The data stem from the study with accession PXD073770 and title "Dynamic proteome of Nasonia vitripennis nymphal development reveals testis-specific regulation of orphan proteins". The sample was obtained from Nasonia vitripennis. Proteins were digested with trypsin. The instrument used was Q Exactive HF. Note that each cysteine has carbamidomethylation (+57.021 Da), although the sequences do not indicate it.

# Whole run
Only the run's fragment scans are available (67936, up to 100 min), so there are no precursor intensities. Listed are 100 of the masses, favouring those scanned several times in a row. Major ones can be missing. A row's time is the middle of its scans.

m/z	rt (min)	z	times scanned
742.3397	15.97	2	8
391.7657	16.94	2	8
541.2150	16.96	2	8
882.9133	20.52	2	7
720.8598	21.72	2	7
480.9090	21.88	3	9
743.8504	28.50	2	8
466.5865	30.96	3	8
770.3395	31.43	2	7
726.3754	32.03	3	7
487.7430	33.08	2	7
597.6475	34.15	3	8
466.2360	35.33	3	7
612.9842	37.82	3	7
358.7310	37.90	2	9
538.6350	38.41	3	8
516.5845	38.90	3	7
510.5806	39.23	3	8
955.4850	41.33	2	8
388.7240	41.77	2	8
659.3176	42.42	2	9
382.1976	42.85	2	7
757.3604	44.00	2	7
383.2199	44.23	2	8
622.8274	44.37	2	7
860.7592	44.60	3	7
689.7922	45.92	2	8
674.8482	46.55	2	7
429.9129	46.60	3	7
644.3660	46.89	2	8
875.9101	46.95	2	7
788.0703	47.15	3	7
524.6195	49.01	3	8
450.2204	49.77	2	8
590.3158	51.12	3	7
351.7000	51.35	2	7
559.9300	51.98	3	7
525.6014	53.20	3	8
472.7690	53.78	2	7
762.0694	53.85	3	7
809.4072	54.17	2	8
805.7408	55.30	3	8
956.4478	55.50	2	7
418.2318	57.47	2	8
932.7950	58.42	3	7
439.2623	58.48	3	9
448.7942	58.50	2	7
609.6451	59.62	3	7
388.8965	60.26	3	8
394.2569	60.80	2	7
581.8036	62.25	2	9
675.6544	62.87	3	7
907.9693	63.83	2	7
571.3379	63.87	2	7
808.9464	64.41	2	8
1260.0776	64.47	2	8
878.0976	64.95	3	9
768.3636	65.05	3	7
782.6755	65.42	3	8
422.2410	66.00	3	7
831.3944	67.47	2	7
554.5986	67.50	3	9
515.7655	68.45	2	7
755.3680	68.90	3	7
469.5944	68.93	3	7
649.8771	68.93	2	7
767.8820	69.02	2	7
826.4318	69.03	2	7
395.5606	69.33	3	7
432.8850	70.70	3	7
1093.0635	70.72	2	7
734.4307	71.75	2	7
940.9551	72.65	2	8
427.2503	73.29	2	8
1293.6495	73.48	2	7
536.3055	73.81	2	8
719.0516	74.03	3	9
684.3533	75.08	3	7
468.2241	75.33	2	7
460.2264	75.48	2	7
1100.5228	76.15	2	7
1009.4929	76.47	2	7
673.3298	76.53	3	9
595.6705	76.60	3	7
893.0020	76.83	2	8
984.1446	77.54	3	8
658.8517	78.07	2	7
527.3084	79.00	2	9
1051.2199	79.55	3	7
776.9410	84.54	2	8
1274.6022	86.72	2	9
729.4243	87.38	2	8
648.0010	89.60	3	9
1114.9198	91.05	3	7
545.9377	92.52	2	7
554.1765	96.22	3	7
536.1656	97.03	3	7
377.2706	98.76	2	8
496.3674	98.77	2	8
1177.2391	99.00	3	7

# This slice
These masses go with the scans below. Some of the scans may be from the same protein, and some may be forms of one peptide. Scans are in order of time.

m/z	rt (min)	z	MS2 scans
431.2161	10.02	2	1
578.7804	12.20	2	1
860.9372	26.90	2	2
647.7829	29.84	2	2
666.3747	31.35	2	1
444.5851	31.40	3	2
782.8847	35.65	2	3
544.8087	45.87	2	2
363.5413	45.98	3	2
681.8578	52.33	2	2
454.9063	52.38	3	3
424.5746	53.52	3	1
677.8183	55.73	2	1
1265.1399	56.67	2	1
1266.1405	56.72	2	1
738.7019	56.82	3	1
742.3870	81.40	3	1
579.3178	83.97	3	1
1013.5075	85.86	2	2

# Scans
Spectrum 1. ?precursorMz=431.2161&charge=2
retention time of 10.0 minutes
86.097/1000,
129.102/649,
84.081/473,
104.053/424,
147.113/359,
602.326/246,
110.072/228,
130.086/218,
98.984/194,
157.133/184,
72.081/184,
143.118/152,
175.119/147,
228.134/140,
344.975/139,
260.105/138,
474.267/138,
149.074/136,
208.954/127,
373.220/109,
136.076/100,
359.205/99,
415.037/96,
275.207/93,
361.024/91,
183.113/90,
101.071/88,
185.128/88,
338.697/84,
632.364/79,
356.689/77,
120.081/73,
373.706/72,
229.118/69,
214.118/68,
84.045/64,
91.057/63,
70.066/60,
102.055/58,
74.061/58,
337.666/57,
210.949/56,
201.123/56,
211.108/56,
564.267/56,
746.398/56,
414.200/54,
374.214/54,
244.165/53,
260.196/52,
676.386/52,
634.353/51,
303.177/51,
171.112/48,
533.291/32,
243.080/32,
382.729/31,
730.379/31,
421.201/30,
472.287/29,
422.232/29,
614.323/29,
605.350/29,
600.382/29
Annotated peaks: 70.066 -> immonium P, 74.061 -> immonium T, 84.045 -> immonium Q-NH3, 101.071 -> immonium Q, 104.053 -> immonium M, 175.119 -> y1, 243.080 -> b2-NH3, 260.105 -> b2, 356.689 -> y6-H2O++, 373.220 -> y3, 474.267 -> y4, 602.326 -> y5, 730.379 -> y6
Candidates, best first:
  MQQTPTR | very strong
From: ATP-binding cassette sub-family F member 2 (100122186, A0A7M7IVS1)

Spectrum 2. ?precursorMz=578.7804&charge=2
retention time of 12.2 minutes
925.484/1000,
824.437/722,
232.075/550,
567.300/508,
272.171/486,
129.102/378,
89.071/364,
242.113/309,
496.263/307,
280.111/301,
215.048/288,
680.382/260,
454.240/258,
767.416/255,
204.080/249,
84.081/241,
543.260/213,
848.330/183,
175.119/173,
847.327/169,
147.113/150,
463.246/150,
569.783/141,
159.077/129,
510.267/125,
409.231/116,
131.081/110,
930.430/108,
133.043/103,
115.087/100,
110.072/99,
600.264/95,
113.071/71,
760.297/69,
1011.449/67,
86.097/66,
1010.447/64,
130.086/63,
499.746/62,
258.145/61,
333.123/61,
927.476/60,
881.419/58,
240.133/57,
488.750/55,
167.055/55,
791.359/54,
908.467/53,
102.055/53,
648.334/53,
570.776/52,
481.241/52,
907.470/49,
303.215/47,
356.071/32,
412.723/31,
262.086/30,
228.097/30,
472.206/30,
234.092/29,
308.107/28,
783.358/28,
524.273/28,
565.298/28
Annotated peaks: 86.097 -> immonium L/I, 110.072 -> immonium H, 131.081 -> TG-CO internal, 133.043 -> immonium C(cam), 159.077 -> TG internal, 175.119 -> y1, 204.080 -> a2, 232.075 -> b2, 234.092 -> CT-CO internal, 240.133 -> GSL-H2O internal, 258.145 -> GSL internal, 262.086 -> CT internal, 272.171 -> y2, 333.123 -> b3, 409.231 -> y3, 412.723 -> y8++, 454.240 -> y9-H2O++, 463.246 -> y9++, 496.263 -> y4, 543.260 -> y10++, 567.300 -> y5, 680.382 -> y6, 767.416 -> y7, 824.437 -> y8, 907.470 -> y9-H2O, 908.467 -> y9-H2O isotope, 925.484 -> y9
Candidates, best first:
  ACTGSLASHPR | very strong
From: ATP-binding cassette sub-family F member 2 (100122186, A0A7M7IVS1)
Likely interfering peptide: CFSCGACHR (2+, m/z 577.72): 308.107 -> b2, 472.206 -> y3, 600.264 -> y5, 760.297 -> y6, 847.327 -> y7

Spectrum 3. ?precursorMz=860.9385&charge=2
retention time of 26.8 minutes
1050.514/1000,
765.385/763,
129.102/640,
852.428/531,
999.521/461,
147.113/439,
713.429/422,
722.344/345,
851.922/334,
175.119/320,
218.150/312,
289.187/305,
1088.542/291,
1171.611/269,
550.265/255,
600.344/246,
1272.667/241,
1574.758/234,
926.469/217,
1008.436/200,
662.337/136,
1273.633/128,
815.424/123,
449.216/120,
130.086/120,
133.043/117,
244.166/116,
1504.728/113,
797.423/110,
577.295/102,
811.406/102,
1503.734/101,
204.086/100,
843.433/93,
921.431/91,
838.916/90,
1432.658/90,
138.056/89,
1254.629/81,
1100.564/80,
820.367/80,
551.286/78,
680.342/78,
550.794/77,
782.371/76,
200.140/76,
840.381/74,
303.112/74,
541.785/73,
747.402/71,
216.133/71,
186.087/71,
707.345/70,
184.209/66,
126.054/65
Annotated peaks: 129.102 -> y1-H2O, 130.086 -> y1-NH3, 133.043 -> immonium C(cam), 147.113 -> y1, 200.140 -> y2-H2O, 218.150 -> y2, 289.187 -> y3, 303.112 -> CAA internal, 449.216 -> y4, 541.785 -> b12-H2O++, 550.265 -> y5, 550.794 -> b12++, 577.295 -> b13-H2O++, 600.344 -> b6, 713.429 -> b7, 722.344 -> y7, 851.922 -> p-H2O++, 852.428 -> p-NH3++, 999.521 -> b11, 1008.436 -> y11, 1100.564 -> b12, 1171.611 -> b13, 1254.629 -> b14-H2O, 1272.667 -> b14, 1432.658 -> b15, 1503.734 -> b16, 1504.728 -> b16 isotope, 1574.758 -> b17
Candidates, best first:
  RGATTIIGGGDTATCAAK | very strong
From: Phosphoglycerate kinase (A0A7M7LML8)

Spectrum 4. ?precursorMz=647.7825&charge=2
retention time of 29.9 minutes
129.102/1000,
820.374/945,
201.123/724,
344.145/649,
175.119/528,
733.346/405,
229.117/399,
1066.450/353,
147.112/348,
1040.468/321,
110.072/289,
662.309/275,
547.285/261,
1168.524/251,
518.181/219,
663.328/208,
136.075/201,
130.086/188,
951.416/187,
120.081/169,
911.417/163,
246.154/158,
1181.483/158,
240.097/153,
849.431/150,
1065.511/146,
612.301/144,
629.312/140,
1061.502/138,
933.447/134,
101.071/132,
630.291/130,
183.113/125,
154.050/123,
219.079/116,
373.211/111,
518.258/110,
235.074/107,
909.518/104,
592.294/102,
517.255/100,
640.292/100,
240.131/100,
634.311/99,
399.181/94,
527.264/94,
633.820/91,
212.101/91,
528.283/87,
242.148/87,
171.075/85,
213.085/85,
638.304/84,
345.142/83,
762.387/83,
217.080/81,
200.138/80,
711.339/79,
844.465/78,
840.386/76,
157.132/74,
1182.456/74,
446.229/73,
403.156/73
Annotated peaks: 175.119 -> y1, 201.123 -> a2, 217.080 -> DT internal, 219.079 -> MS internal, 229.117 -> b2, 246.154 -> y2, 344.145 -> b3, 446.229 -> y4, 547.285 -> y5, 662.309 -> y6, 733.346 -> y7, 820.374 -> y8, 951.416 -> y9, 1066.450 -> y10, 1181.483 -> y11
Candidates, best first:
  LDDMSADTAEAR | very strong
From: ATP-binding cassette sub-family F member 2 (100122186, A0A7M7IVS1)

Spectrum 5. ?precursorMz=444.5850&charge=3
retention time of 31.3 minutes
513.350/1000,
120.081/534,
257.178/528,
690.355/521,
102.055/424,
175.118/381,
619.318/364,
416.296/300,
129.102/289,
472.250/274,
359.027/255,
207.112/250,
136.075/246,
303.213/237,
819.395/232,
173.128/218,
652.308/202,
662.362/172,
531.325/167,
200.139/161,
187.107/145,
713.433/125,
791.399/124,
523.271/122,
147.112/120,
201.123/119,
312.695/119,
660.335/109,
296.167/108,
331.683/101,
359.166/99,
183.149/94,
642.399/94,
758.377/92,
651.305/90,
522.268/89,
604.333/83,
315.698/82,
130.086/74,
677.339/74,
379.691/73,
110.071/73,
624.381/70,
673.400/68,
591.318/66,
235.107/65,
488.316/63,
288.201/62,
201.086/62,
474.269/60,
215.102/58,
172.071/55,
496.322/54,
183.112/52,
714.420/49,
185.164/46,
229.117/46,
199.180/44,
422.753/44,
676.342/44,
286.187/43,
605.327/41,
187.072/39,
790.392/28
Annotated peaks: 102.055 -> immonium E, 120.081 -> immonium F, 175.118 -> y1, 200.139 -> y3-NH3++, 201.086 -> AE internal, 201.123 -> DL-CO internal, 229.117 -> DL internal, 257.178 -> y4++, 286.187 -> y2-NH3, 303.213 -> y2, 312.695 -> y5-H2O++, 359.166 -> b3, 416.296 -> y3, 472.250 -> b4, 496.322 -> y4-NH3, 513.350 -> y4, 619.318 -> b5, 624.381 -> y5-H2O, 662.362 -> a6, 690.355 -> b6, 713.433 -> y6, 791.399 -> a7, 819.395 -> b7
Candidates, best first:
  SRDLFAEPIKR | very strong
From: Phosphoglycerate kinase (A0A7M7LML8)

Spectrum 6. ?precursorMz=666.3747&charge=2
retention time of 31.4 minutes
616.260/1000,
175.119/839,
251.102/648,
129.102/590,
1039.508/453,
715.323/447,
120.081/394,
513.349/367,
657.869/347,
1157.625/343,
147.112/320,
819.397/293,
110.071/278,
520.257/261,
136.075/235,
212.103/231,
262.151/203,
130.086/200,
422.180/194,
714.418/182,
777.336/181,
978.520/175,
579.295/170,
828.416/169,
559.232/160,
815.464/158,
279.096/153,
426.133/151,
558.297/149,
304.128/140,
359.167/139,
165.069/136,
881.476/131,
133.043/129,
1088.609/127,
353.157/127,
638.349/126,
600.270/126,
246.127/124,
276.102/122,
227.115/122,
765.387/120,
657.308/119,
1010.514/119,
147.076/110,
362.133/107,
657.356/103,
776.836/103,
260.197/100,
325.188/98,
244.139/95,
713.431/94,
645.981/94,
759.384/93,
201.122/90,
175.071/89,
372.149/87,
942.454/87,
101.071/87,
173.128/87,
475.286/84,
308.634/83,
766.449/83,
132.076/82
Same neutral mass as scan 5, at another charge and at about the same time. Shared peaks include scan 5's b3, b7, y1, y4 and y6.
Annotated peaks: 120.081 -> immonium F, 175.119 -> y1, 227.115 -> b2-NH3, 244.139 -> b2, 359.167 -> b3, 513.349 -> y4, 713.431 -> y6, 819.397 -> b7, 1088.609 -> y9, 1157.625 -> b10
Candidates, best first:
  SRDLFAEPIKR | very strong
From: Phosphoglycerate kinase (A0A7M7LML8)

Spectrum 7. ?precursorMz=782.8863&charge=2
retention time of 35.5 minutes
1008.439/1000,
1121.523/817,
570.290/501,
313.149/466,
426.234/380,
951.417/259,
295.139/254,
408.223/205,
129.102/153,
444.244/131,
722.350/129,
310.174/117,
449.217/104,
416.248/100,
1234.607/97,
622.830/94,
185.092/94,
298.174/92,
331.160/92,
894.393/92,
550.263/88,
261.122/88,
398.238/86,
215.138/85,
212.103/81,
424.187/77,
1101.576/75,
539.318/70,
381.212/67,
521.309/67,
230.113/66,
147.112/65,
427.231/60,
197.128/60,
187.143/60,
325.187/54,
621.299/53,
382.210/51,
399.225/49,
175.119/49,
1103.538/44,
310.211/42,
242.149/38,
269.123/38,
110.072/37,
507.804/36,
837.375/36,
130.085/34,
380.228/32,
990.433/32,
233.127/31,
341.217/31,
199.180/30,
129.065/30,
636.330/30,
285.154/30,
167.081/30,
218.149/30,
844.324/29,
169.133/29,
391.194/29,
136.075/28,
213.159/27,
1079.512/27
Against scan 3, this peptide measures about 156.10 Da lighter. Recurring here: that scan's y1, y2, y4, y5, y7 and y11. Moved by the same mass: that scan's b6 to 444.244 (b5 here).
Annotated peaks: 129.065 -> b2, 129.102 -> y1-H2O, 130.085 -> y1-NH3, 147.112 -> y1, 187.143 -> TI-CO internal, 197.128 -> TI-H2O internal, 212.103 -> b3-H2O, 215.138 -> TI internal, 218.149 -> y2, 230.113 -> b3, 285.154 -> IGGG internal, 313.149 -> b4-H2O, 331.160 -> b4, 341.217 -> IIGG internal, 416.248 -> a5, 426.234 -> b5-H2O, 444.244 -> b5, 449.217 -> y4, 539.318 -> b6-H2O, 550.263 -> y5, 621.299 -> y6, 722.350 -> y7, 837.375 -> y8, 894.393 -> y9, 951.417 -> y10, 990.433 -> y11-H2O, 1008.439 -> y11, 1121.523 -> y12, 1234.607 -> y13
Candidates, best first:
  GATTIIGGGDTATCAAK | very strong
From: Phosphoglycerate kinase (A0A7M7LML8)

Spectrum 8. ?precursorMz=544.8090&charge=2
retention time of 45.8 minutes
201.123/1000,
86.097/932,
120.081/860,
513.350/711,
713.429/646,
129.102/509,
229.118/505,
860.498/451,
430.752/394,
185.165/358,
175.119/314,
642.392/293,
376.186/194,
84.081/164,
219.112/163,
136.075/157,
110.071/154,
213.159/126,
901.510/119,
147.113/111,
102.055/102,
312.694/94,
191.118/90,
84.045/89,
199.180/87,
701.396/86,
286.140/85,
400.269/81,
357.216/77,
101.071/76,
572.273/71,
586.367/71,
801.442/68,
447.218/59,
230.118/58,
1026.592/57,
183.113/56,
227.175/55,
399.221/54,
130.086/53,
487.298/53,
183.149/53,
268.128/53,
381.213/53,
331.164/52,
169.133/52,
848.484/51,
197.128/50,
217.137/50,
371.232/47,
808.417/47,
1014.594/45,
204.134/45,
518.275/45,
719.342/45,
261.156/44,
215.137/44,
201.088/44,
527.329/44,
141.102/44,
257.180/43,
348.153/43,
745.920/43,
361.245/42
Against scan 5, this peptide measures about 243.13 Da lighter. Shared peaks include scan 5's y1, y4, y4++ and y6. Moved by the same mass: scan 5's b4 to 229.118 (b2 here), b5 to 376.186 (b3 here), b6 to 447.218 (b4 here).
Annotated peaks: 84.045 -> immonium E-H2O, 84.081 -> immonium K-NH3, 86.097 -> immonium L/I, 102.055 -> immonium E, 120.081 -> immonium F, 175.119 -> y1, 191.118 -> FA-CO internal, 201.088 -> AE internal, 201.123 -> a2, 219.112 -> FA internal, 229.118 -> b2, 257.180 -> y4++, 312.694 -> y5-H2O++, 348.153 -> FAE internal, 357.216 -> y6++, 376.186 -> b3, 430.752 -> y7++, 447.218 -> b4, 487.298 -> y8++, 513.350 -> y4, 642.392 -> y5, 713.429 -> y6, 860.498 -> y7
Candidates, best first:
  DLFAEPIKR | very strong
From: Phosphoglycerate kinase (A0A7M7LML8)

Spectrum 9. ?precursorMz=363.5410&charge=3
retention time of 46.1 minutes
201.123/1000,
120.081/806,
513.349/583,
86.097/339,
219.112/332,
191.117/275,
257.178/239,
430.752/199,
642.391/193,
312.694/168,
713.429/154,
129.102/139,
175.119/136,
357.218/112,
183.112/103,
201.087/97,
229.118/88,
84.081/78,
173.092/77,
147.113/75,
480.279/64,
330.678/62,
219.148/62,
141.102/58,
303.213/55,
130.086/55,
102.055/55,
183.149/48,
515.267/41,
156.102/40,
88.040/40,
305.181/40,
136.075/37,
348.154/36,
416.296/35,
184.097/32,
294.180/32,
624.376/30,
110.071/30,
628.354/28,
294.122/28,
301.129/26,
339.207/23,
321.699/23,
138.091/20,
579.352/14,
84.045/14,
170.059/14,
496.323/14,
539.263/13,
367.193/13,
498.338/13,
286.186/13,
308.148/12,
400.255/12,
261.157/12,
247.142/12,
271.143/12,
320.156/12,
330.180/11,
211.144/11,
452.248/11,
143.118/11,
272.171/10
Same neutral mass as scan 8, in a different charge state and at about the same time. The peaks in common include that scan's b2, y1, y4, y4++, y5, y6, y6++ and y7++.
Annotated peaks: 84.045 -> immonium E-H2O, 84.081 -> immonium K-NH3, 86.097 -> immonium L/I, 88.040 -> a1, 102.055 -> immonium E, 120.081 -> immonium F, 173.092 -> AE-CO internal, 175.119 -> y1, 183.149 -> PI-CO internal, 191.117 -> FA-CO internal, 201.087 -> AE internal, 201.123 -> a2, 211.144 -> PI internal, 219.112 -> FA internal, 229.118 -> b2, 257.178 -> y4++, 261.157 -> LF internal, 286.186 -> y2-NH3, 303.213 -> y2, 312.694 -> y5-H2O++, 321.699 -> y5++, 348.154 -> FAE internal, 357.218 -> y6++, 416.296 -> y3, 430.752 -> y7++, 496.323 -> y4-NH3, 513.349 -> y4, 624.376 -> y5-H2O, 642.391 -> y5, 713.429 -> y6
Candidates, best first:
  DLFAEPIKR | very strong
From: Phosphoglycerate kinase (A0A7M7LML8)

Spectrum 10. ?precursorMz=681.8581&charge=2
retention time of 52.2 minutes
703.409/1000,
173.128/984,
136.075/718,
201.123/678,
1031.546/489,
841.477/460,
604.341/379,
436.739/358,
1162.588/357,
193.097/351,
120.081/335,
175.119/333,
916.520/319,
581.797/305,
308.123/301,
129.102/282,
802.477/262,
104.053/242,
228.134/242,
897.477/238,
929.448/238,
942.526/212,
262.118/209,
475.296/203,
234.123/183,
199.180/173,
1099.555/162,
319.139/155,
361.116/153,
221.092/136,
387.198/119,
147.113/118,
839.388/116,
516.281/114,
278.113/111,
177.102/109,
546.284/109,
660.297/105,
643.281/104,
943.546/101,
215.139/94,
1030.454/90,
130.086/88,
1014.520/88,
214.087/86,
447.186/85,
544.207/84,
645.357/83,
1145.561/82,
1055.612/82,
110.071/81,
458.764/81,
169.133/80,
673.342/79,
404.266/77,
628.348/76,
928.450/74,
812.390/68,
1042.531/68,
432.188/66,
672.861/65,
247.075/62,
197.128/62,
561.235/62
Annotated peaks: 104.053 -> immonium M, 173.128 -> a2, 175.119 -> y1, 201.123 -> b2, 247.075 -> MD internal, 361.116 -> MDN internal, 447.186 -> b4, 458.764 -> y8++, 475.296 -> y4, 516.281 -> y9++, 544.207 -> b5-NH3, 561.235 -> b5, 581.797 -> y10++, 604.341 -> y5, 643.281 -> b6-NH3, 660.297 -> b6, 673.342 -> p-NH3++, 703.409 -> y6, 802.477 -> y7, 916.520 -> y8, 1014.520 -> y9-NH3, 1031.546 -> y9, 1145.561 -> y10-NH3, 1162.588 -> y10
Candidates, best first:
  SLMDNVVEATKR | very strong
From: Phosphoglycerate kinase (A0A7M7LML8)

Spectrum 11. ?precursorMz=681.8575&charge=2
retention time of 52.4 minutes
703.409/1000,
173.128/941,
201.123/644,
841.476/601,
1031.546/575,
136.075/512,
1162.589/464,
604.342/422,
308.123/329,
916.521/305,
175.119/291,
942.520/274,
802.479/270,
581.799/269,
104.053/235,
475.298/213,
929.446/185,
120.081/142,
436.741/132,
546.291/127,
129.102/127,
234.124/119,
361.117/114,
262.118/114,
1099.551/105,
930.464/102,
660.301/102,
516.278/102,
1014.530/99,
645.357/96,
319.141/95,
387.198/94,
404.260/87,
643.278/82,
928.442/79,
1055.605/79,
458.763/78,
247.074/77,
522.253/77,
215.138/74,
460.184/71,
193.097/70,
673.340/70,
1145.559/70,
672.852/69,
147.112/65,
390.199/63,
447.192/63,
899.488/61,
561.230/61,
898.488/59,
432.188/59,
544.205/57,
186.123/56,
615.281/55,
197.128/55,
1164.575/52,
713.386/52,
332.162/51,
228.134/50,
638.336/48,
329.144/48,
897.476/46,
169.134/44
Same precursor as scan 10 and at about the same time. Shared peaks include scan 10's y6, y7, y8, y8++, y9, y9++, y10 and y10++.
Annotated peaks: 104.053 -> immonium M, 173.128 -> a2, 175.119 -> y1, 201.123 -> b2, 247.074 -> MD internal, 329.144 -> DNV internal, 332.162 -> b3, 361.117 -> MDN internal, 404.260 -> y3, 447.192 -> b4, 458.763 -> y8++, 460.184 -> MDNV internal, 475.298 -> y4, 516.278 -> y9++, 544.205 -> b5-NH3, 561.230 -> b5, 581.799 -> y10++, 604.342 -> y5, 638.336 -> y11++, 643.278 -> b6-NH3, 660.301 -> b6, 672.852 -> p-H2O++, 673.340 -> p-NH3++, 703.409 -> y6, 802.479 -> y7, 899.488 -> y8-NH3, 916.521 -> y8, 1014.530 -> y9-NH3, 1031.546 -> y9, 1145.559 -> y10-NH3, 1162.589 -> y10
Candidates, best first:
  SLMDNVVEATKR | very strong
From: Phosphoglycerate kinase (A0A7M7LML8)

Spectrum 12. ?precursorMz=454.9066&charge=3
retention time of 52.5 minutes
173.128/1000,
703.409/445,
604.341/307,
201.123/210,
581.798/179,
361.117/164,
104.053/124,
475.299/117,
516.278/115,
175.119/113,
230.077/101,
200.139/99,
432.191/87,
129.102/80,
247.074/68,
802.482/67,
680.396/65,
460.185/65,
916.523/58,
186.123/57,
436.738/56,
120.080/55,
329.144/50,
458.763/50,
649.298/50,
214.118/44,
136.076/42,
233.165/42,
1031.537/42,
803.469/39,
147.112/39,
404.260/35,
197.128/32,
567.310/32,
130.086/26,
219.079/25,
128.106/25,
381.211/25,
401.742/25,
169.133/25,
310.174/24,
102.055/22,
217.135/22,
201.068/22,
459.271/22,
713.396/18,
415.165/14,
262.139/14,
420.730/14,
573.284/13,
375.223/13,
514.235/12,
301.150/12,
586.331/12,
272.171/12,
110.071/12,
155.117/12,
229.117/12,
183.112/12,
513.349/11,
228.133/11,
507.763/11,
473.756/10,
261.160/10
Same neutral mass as scan 11, at another charge and at about the same time. Recurring here: that scan's y4, y5, y6, y7, y8, y8++, y9++ and y10++.
Annotated peaks: 102.055 -> immonium E, 104.053 -> immonium M, 173.128 -> a2, 175.119 -> y1, 183.112 -> b2-H2O, 186.123 -> NV-CO internal, 201.123 -> b2, 214.118 -> NV internal, 219.079 -> MD-CO internal, 229.117 -> VE internal, 230.077 -> DN internal, 247.074 -> MD internal, 329.144 -> DNV internal, 361.117 -> MDN internal, 401.742 -> y7++, 404.260 -> y3, 458.763 -> y8++, 460.185 -> MDNV internal, 475.299 -> y4, 507.763 -> y9-NH3++, 516.278 -> y9++, 573.284 -> y10-NH3++, 581.798 -> y10++, 586.331 -> y5-H2O, 604.341 -> y5, 703.409 -> y6, 802.482 -> y7, 916.523 -> y8
Candidates, best first:
  SLMDNVVEATKR | very strong
From: Phosphoglycerate kinase (A0A7M7LML8)

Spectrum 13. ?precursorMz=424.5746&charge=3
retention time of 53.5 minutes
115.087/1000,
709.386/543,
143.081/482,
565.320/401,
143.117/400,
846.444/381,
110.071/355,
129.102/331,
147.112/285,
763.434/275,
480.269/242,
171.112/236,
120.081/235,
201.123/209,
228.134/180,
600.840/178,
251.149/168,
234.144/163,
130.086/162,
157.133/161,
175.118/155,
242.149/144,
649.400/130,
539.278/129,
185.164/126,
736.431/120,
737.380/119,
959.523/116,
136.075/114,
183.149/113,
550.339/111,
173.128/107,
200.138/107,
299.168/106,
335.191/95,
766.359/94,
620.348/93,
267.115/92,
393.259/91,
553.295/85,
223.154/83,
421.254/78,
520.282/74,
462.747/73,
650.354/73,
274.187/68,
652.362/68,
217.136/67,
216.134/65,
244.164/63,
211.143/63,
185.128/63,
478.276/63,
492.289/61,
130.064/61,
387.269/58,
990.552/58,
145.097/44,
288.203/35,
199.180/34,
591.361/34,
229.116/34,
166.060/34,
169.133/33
Annotated peaks: 110.071 -> immonium H, 115.087 -> a2, 120.081 -> immonium F, 129.102 -> y1-H2O, 130.086 -> y1-NH3, 143.081 -> b2, 143.117 -> GI-CO internal, 147.112 -> y1, 171.112 -> GI internal, 216.134 -> y2-H2O, 223.154 -> LH-CO internal, 228.134 -> GLG internal, 234.144 -> y2, 242.149 -> AGI internal, 251.149 -> LH internal, 335.191 -> y3, 421.254 -> GILH internal, 480.269 -> y9++, 539.278 -> y5, 565.320 -> y11++, 600.840 -> y12++, 620.348 -> b7, 652.362 -> y6, 709.386 -> y7, 846.444 -> y8, 959.523 -> y9
Candidates, best first:
  AAGILHGLGFTSK | very strong
From: ATP-binding cassette sub-family F member 2 (100122186, A0A7M7IVS1)

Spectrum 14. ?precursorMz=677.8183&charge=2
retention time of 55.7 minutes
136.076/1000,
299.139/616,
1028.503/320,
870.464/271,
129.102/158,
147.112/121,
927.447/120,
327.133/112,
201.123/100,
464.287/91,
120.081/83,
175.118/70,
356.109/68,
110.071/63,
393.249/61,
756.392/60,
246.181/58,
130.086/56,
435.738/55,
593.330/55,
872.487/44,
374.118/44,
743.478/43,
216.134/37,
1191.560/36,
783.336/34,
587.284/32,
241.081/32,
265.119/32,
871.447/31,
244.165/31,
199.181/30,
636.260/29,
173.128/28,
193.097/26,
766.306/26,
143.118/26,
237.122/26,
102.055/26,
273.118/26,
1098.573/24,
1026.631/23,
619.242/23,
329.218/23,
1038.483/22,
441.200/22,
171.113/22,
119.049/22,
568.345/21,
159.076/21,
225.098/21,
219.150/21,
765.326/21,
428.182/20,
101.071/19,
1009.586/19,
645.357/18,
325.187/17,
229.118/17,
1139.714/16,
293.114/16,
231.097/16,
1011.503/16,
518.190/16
Annotated peaks: 102.055 -> immonium E, 120.081 -> immonium F, 129.102 -> y1-H2O, 130.086 -> y1-NH3, 136.076 -> immonium Y, 147.112 -> y1, 159.076 -> TG internal, 237.122 -> YT-CO internal, 246.181 -> y2, 265.119 -> YT internal, 273.118 -> TGN internal, 293.114 -> YE internal, 299.139 -> a2, 327.133 -> b2, 393.249 -> y3, 428.182 -> b3, 464.287 -> y4, 587.284 -> y10-H2O++, 593.330 -> y5, 756.392 -> y6, 927.447 -> y8, 1028.503 -> y9, 1191.560 -> y10
Candidates, best first:
  YYTGNYEAFVK | very strong
From: ATP-binding cassette sub-family F member 2 (100122186, A0A7M7IVS1)

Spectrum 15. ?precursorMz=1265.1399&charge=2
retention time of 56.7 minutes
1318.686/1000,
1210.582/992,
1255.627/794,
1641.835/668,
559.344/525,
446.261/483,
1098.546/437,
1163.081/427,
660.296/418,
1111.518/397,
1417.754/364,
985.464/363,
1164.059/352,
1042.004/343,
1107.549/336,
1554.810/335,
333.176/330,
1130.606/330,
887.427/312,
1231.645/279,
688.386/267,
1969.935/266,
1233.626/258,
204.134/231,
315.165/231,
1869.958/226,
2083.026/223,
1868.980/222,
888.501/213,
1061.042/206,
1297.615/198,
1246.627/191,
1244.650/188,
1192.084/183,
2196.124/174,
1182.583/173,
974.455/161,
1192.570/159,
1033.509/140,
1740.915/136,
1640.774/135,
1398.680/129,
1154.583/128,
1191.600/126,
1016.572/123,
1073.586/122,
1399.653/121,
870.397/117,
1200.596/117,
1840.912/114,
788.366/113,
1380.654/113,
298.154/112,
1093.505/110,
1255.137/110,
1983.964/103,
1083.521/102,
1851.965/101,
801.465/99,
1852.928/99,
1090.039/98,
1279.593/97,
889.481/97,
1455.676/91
Annotated peaks: 204.134 -> y2, 298.154 -> b2-NH3, 315.165 -> y3-H2O, 333.176 -> y3, 446.261 -> y4, 559.344 -> y5, 660.296 -> b5, 688.386 -> y6, 788.366 -> b6, 801.465 -> y7, 870.397 -> b7-NH3, 887.427 -> b7, 888.501 -> y8, 974.455 -> b8, 985.464 -> b19++, 1016.572 -> y10, 1033.509 -> b20-NH3++, 1042.004 -> b20++, 1073.586 -> y11, 1083.521 -> a9, 1090.039 -> b21-NH3++, 1093.505 -> b9-H2O, 1098.546 -> b21++, 1107.549 -> y22++, 1111.518 -> b9, 1130.606 -> y12, 1163.081 -> b22++, 1182.583 -> b23-H2O++, 1191.600 -> b23++, 1192.570 -> b10-H2O, 1210.582 -> b10, 1231.645 -> y13, 1255.627 -> p-H2O++, 1279.593 -> b11-H2O, 1297.615 -> b11, 1318.686 -> y14, 1380.654 -> b12-H2O, 1398.680 -> b12, 1417.754 -> y15, 1455.676 -> b13, 1554.810 -> y16, 1640.774 -> b16, 1641.835 -> y17, 1740.915 -> y18, 1840.912 -> b18, 1851.965 -> y19-NH3, 1868.980 -> y19, 1969.935 -> b19, 1983.964 -> y20, 2083.026 -> b20, 2196.124 -> b21
Candidates, best first:
  WKTEDQVSHVSTGGGASLELLEGK as its M+1 isotope | strong
  KWTEDQVSHVSTGGGASLELLEGK as its M+1 isotope | very weak
Two adjacent residues could be the other way round.
From: Phosphoglycerate kinase (A0A7M7LML8)

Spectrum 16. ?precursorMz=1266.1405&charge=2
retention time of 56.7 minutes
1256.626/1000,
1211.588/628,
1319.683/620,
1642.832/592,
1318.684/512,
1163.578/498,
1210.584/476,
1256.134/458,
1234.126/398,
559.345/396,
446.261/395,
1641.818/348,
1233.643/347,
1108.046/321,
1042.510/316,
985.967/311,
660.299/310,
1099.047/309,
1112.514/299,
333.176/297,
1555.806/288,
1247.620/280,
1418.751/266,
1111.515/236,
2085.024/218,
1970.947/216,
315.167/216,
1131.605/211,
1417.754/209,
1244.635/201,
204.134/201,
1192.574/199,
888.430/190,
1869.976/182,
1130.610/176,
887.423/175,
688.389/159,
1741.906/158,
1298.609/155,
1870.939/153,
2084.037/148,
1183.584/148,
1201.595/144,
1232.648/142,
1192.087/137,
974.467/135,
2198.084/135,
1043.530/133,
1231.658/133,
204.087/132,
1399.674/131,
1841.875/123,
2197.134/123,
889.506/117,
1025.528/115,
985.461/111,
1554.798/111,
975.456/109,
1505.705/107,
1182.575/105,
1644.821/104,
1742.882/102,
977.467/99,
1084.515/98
Annotated peaks: 204.134 -> y2, 315.167 -> y3-H2O, 333.176 -> y3, 446.261 -> y4, 559.345 -> y5, 660.299 -> b5, 688.389 -> y6, 887.423 -> b7, 888.430 -> b7 isotope, 985.461 -> b19++, 985.967 -> b19++ isotope, 1111.515 -> b9, 1112.514 -> b9 isotope, 1130.610 -> y12, 1131.605 -> y12 isotope, 1182.575 -> b23-H2O++, 1192.574 -> b10-H2O, 1210.584 -> b10, 1211.588 -> b10 isotope, 1231.658 -> y13, 1318.684 -> y14, 1319.683 -> y14 isotope, 1417.754 -> y15, 1418.751 -> y15 isotope, 1554.798 -> y16, 1555.806 -> y16 isotope
Candidates, best first:
  WKTEDQVSHVSTGGGASLELLEGK as its M+3 isotope | strong
  WKTEDQ[+0.9840]VSHVSTGGGASLELLEGK as its M+2 isotope | very weak
Either deamidation, or the instrument picked a heavier isotope.
From: Phosphoglycerate kinase (A0A7M7LML8)

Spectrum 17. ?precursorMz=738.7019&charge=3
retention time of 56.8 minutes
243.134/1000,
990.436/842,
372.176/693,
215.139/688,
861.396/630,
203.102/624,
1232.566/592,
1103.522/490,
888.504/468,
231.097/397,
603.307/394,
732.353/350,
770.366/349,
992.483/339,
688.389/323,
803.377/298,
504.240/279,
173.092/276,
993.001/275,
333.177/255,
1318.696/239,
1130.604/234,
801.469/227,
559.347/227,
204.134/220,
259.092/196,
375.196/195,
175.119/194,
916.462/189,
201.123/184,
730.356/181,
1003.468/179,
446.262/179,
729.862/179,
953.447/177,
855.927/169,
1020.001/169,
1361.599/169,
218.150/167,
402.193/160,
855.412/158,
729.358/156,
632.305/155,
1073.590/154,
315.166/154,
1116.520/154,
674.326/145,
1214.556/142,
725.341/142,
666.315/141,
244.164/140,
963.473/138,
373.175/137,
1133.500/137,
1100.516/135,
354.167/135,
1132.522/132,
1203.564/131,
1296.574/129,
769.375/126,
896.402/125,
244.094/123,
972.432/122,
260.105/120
Annotated peaks: 203.102 -> a2, 204.134 -> y2, 231.097 -> b2, 315.166 -> y3-H2O, 333.177 -> y3, 446.262 -> y4, 559.347 -> y5, 688.389 -> y6, 801.469 -> y7, 888.504 -> y8, 896.402 -> b8, 1073.590 -> y11, 1130.604 -> y12, 1318.696 -> y14
Candidates, best first:
  TEDQVSHVSTGGGASLELLEGK | very strong
From: Phosphoglycerate kinase (A0A7M7LML8)
Likely interfering peptide: IEELEEEVEAER (2+, m/z 737.85): 175.119 -> y1, 243.134 -> b2, 372.176 -> b3, 375.196 -> y3, 504.240 -> y4, 603.307 -> y5, 732.353 -> y6, 861.396 -> y7, 990.436 -> y8, 1103.522 -> y9, 1232.566 -> y10, 1361.599 -> y11

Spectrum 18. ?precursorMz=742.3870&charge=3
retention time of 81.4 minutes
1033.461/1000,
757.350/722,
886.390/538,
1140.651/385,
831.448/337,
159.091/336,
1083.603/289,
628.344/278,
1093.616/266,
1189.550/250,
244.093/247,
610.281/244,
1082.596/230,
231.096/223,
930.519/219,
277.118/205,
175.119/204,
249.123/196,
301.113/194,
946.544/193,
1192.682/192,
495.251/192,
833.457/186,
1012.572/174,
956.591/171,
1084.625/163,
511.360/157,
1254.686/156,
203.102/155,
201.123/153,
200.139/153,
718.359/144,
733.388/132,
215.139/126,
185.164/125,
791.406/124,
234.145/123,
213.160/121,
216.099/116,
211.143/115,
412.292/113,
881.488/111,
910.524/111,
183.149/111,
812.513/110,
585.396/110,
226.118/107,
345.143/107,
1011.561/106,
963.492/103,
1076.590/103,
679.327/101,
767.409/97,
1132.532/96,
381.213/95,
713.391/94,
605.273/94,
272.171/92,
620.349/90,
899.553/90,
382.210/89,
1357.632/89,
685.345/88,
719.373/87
Annotated peaks: 159.091 -> immonium W, 200.139 -> b2, 226.118 -> GPA internal, 234.145 -> y2, 381.213 -> y3, 412.292 -> b4, 495.251 -> y4, 511.360 -> b5, 610.281 -> y5, 679.327 -> y12++, 757.350 -> y6, 886.390 -> y7, 1033.461 -> y8, 1076.590 -> b11-NH3, 1093.616 -> b11, 1132.532 -> y9, 1189.550 -> y10, 1192.682 -> b12, 1357.632 -> y12
Candidates, best first:
  AKVIVWNGPAGVFEFDNFSK | very strong
From: Phosphoglycerate kinase (A0A7M7LML8)

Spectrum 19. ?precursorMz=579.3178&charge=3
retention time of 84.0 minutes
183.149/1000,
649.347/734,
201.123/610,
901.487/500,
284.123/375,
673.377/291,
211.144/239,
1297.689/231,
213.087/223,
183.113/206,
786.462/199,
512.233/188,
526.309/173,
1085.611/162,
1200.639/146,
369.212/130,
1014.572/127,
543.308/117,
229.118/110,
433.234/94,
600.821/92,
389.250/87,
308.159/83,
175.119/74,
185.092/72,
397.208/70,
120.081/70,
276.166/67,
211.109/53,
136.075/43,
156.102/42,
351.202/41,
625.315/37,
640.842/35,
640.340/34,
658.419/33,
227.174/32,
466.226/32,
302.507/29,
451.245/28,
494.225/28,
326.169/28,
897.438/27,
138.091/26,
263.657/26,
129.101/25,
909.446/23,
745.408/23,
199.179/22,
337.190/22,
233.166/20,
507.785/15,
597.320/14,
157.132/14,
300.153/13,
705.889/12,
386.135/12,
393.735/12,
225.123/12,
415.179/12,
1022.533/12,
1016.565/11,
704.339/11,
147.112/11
Annotated peaks: 120.081 -> immonium F, 175.119 -> y1, 183.149 -> PI-CO internal, 185.092 -> PD-CO internal, 201.123 -> a2, 211.109 -> b2-H2O, 211.144 -> PI internal, 213.087 -> PD internal, 229.118 -> b2, 263.657 -> y4++, 276.166 -> y2, 284.123 -> PDA internal, 300.153 -> DAI internal, 308.159 -> b3-H2O, 326.169 -> b3, 337.190 -> y5++, 389.250 -> y3, 393.735 -> y6++, 397.208 -> IPDA internal, 415.179 -> DAID internal, 451.245 -> y7++, 507.785 -> y8++, 512.233 -> PDAID internal, 526.309 -> y4, 543.308 -> y9++, 600.821 -> y10++, 625.315 -> PDAIDI internal, 640.340 -> y11-H2O++, 640.842 -> y11-H2O++ isotope, 649.347 -> y11++, 673.377 -> y5, 705.889 -> y12++, 745.408 -> y13-H2O++, 786.462 -> y6, 901.487 -> y7, 1014.572 -> y8, 1085.611 -> y9, 1200.639 -> y10, 1297.689 -> y11
Candidates, best first:
  EVPIPDAIDIFHLTR | very strong
From: ATP-binding cassette sub-family F member 2 (100122186, A0A7M7IVS1)

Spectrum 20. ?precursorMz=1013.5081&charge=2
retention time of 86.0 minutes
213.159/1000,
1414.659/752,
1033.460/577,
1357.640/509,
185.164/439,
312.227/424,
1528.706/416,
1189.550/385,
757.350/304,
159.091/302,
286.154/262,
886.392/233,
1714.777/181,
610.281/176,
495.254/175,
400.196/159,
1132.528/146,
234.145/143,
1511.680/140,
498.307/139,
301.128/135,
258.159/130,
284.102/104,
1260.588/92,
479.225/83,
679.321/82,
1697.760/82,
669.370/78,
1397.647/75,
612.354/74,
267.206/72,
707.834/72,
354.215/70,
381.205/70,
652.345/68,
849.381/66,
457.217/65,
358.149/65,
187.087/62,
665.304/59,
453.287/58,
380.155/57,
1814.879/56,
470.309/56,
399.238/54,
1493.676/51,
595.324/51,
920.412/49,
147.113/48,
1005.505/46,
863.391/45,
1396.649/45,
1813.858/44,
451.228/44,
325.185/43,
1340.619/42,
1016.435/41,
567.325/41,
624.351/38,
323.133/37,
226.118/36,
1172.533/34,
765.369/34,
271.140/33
Relative to scan 18, the neutral mass is about 199.14 Da lighter. Shared peaks include that scan's y5, y6, y7, y8, y9, y10, y12 and y12++. Moved by the same mass: scan 18's b4 to 213.159 (b2 here), b5 to 312.227 (b3 here).
Annotated peaks: 147.113 -> y1, 159.091 -> immonium W, 185.164 -> a2, 213.159 -> b2, 226.118 -> GPA internal, 234.145 -> y2, 258.159 -> VW-CO internal, 286.154 -> VW internal, 301.128 -> WN internal, 312.227 -> b3, 325.185 -> PAGV internal, 358.149 -> WNG internal, 399.238 -> IVW internal, 400.196 -> VWN internal, 457.217 -> VWNG internal, 470.309 -> a4, 495.254 -> y4, 498.307 -> b4, 595.324 -> b5-NH3, 610.281 -> y5, 612.354 -> b5, 652.345 -> b6-NH3, 669.370 -> b6, 679.321 -> y12++, 707.834 -> y13++, 757.350 -> y6, 849.381 -> y15-NH3++, 886.392 -> y7, 1016.435 -> y8-NH3, 1033.460 -> y8, 1132.528 -> y9, 1172.533 -> y10-NH3, 1189.550 -> y10, 1260.588 -> y11, 1340.619 -> y12-NH3, 1357.640 -> y12, 1396.649 -> y13-H2O, 1397.647 -> y13-NH3, 1414.659 -> y13, 1511.680 -> y14-NH3, 1528.706 -> y14, 1697.760 -> y15-NH3, 1714.777 -> y15, 1813.858 -> y16
Candidates, best first:
  VIVWNGPAGVFEFDNFSK | very strong
From: Phosphoglycerate kinase (A0A7M7LML8)

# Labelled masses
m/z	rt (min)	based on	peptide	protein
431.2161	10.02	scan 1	MQQTPTR	ATP-binding cassette sub-family F member 2 (A0A7M7IVS1)
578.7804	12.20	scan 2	ACTGSLASHPR	ATP-binding cassette sub-family F member 2 (A0A7M7IVS1)
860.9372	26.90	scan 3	RGATTIIGGGDTATCAAK	Phosphoglycerate kinase (A0A7M7LML8)
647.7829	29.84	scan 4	LDDMSADTAEAR	ATP-binding cassette sub-family F member 2 (A0A7M7IVS1)
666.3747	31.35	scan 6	SRDLFAEPIKR	Phosphoglycerate kinase (A0A7M7LML8)
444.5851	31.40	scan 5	SRDLFAEPIKR	Phosphoglycerate kinase (A0A7M7LML8)
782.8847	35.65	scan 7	GATTIIGGGDTATCAAK	Phosphoglycerate kinase (A0A7M7LML8)
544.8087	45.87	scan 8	DLFAEPIKR	Phosphoglycerate kinase (A0A7M7LML8)
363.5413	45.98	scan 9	DLFAEPIKR	Phosphoglycerate kinase (A0A7M7LML8)
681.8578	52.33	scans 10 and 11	SLMDNVVEATKR	Phosphoglycerate kinase (A0A7M7LML8)
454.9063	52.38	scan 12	SLMDNVVEATKR	Phosphoglycerate kinase (A0A7M7LML8)
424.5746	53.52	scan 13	AAGILHGLGFTSK	ATP-binding cassette sub-family F member 2 (A0A7M7IVS1)
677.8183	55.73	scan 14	YYTGNYEAFVK	ATP-binding cassette sub-family F member 2 (A0A7M7IVS1)
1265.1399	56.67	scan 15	WKTEDQVSHVSTGGGASLELLEGK as its M+1 isotope	Phosphoglycerate kinase (A0A7M7LML8)
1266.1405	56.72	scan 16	WKTEDQVSHVSTGGGASLELLEGK as its M+3 isotope	Phosphoglycerate kinase (A0A7M7LML8)
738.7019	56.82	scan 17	TEDQVSHVSTGGGASLELLEGK	Phosphoglycerate kinase (A0A7M7LML8)
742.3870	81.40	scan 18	AKVIVWNGPAGVFEFDNFSK	Phosphoglycerate kinase (A0A7M7LML8)
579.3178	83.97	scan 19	EVPIPDAIDIFHLTR	ATP-binding cassette sub-family F member 2 (A0A7M7IVS1)
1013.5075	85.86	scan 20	VIVWNGPAGVFEFDNFSK	Phosphoglycerate kinase (A0A7M7LML8)

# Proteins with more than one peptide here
- Scans 1, 2, 4, 13, 14 and 19: 6 peptides of ATP-binding cassette sub-family F member 2 (100122186, A0A7M7IVS1). These scans cover residues 83-93, 146-160, 209-240 and 318-328 of its 637 residues.
- Scans 3, 5, 6, 7, 8, 9, 10, 11, 12, 15, 16, 17, 18 and 20: 9 peptides of Phosphoglycerate kinase (A0A7M7LML8). These scans cover residues 371-401 and 405-457 of its 468 residues.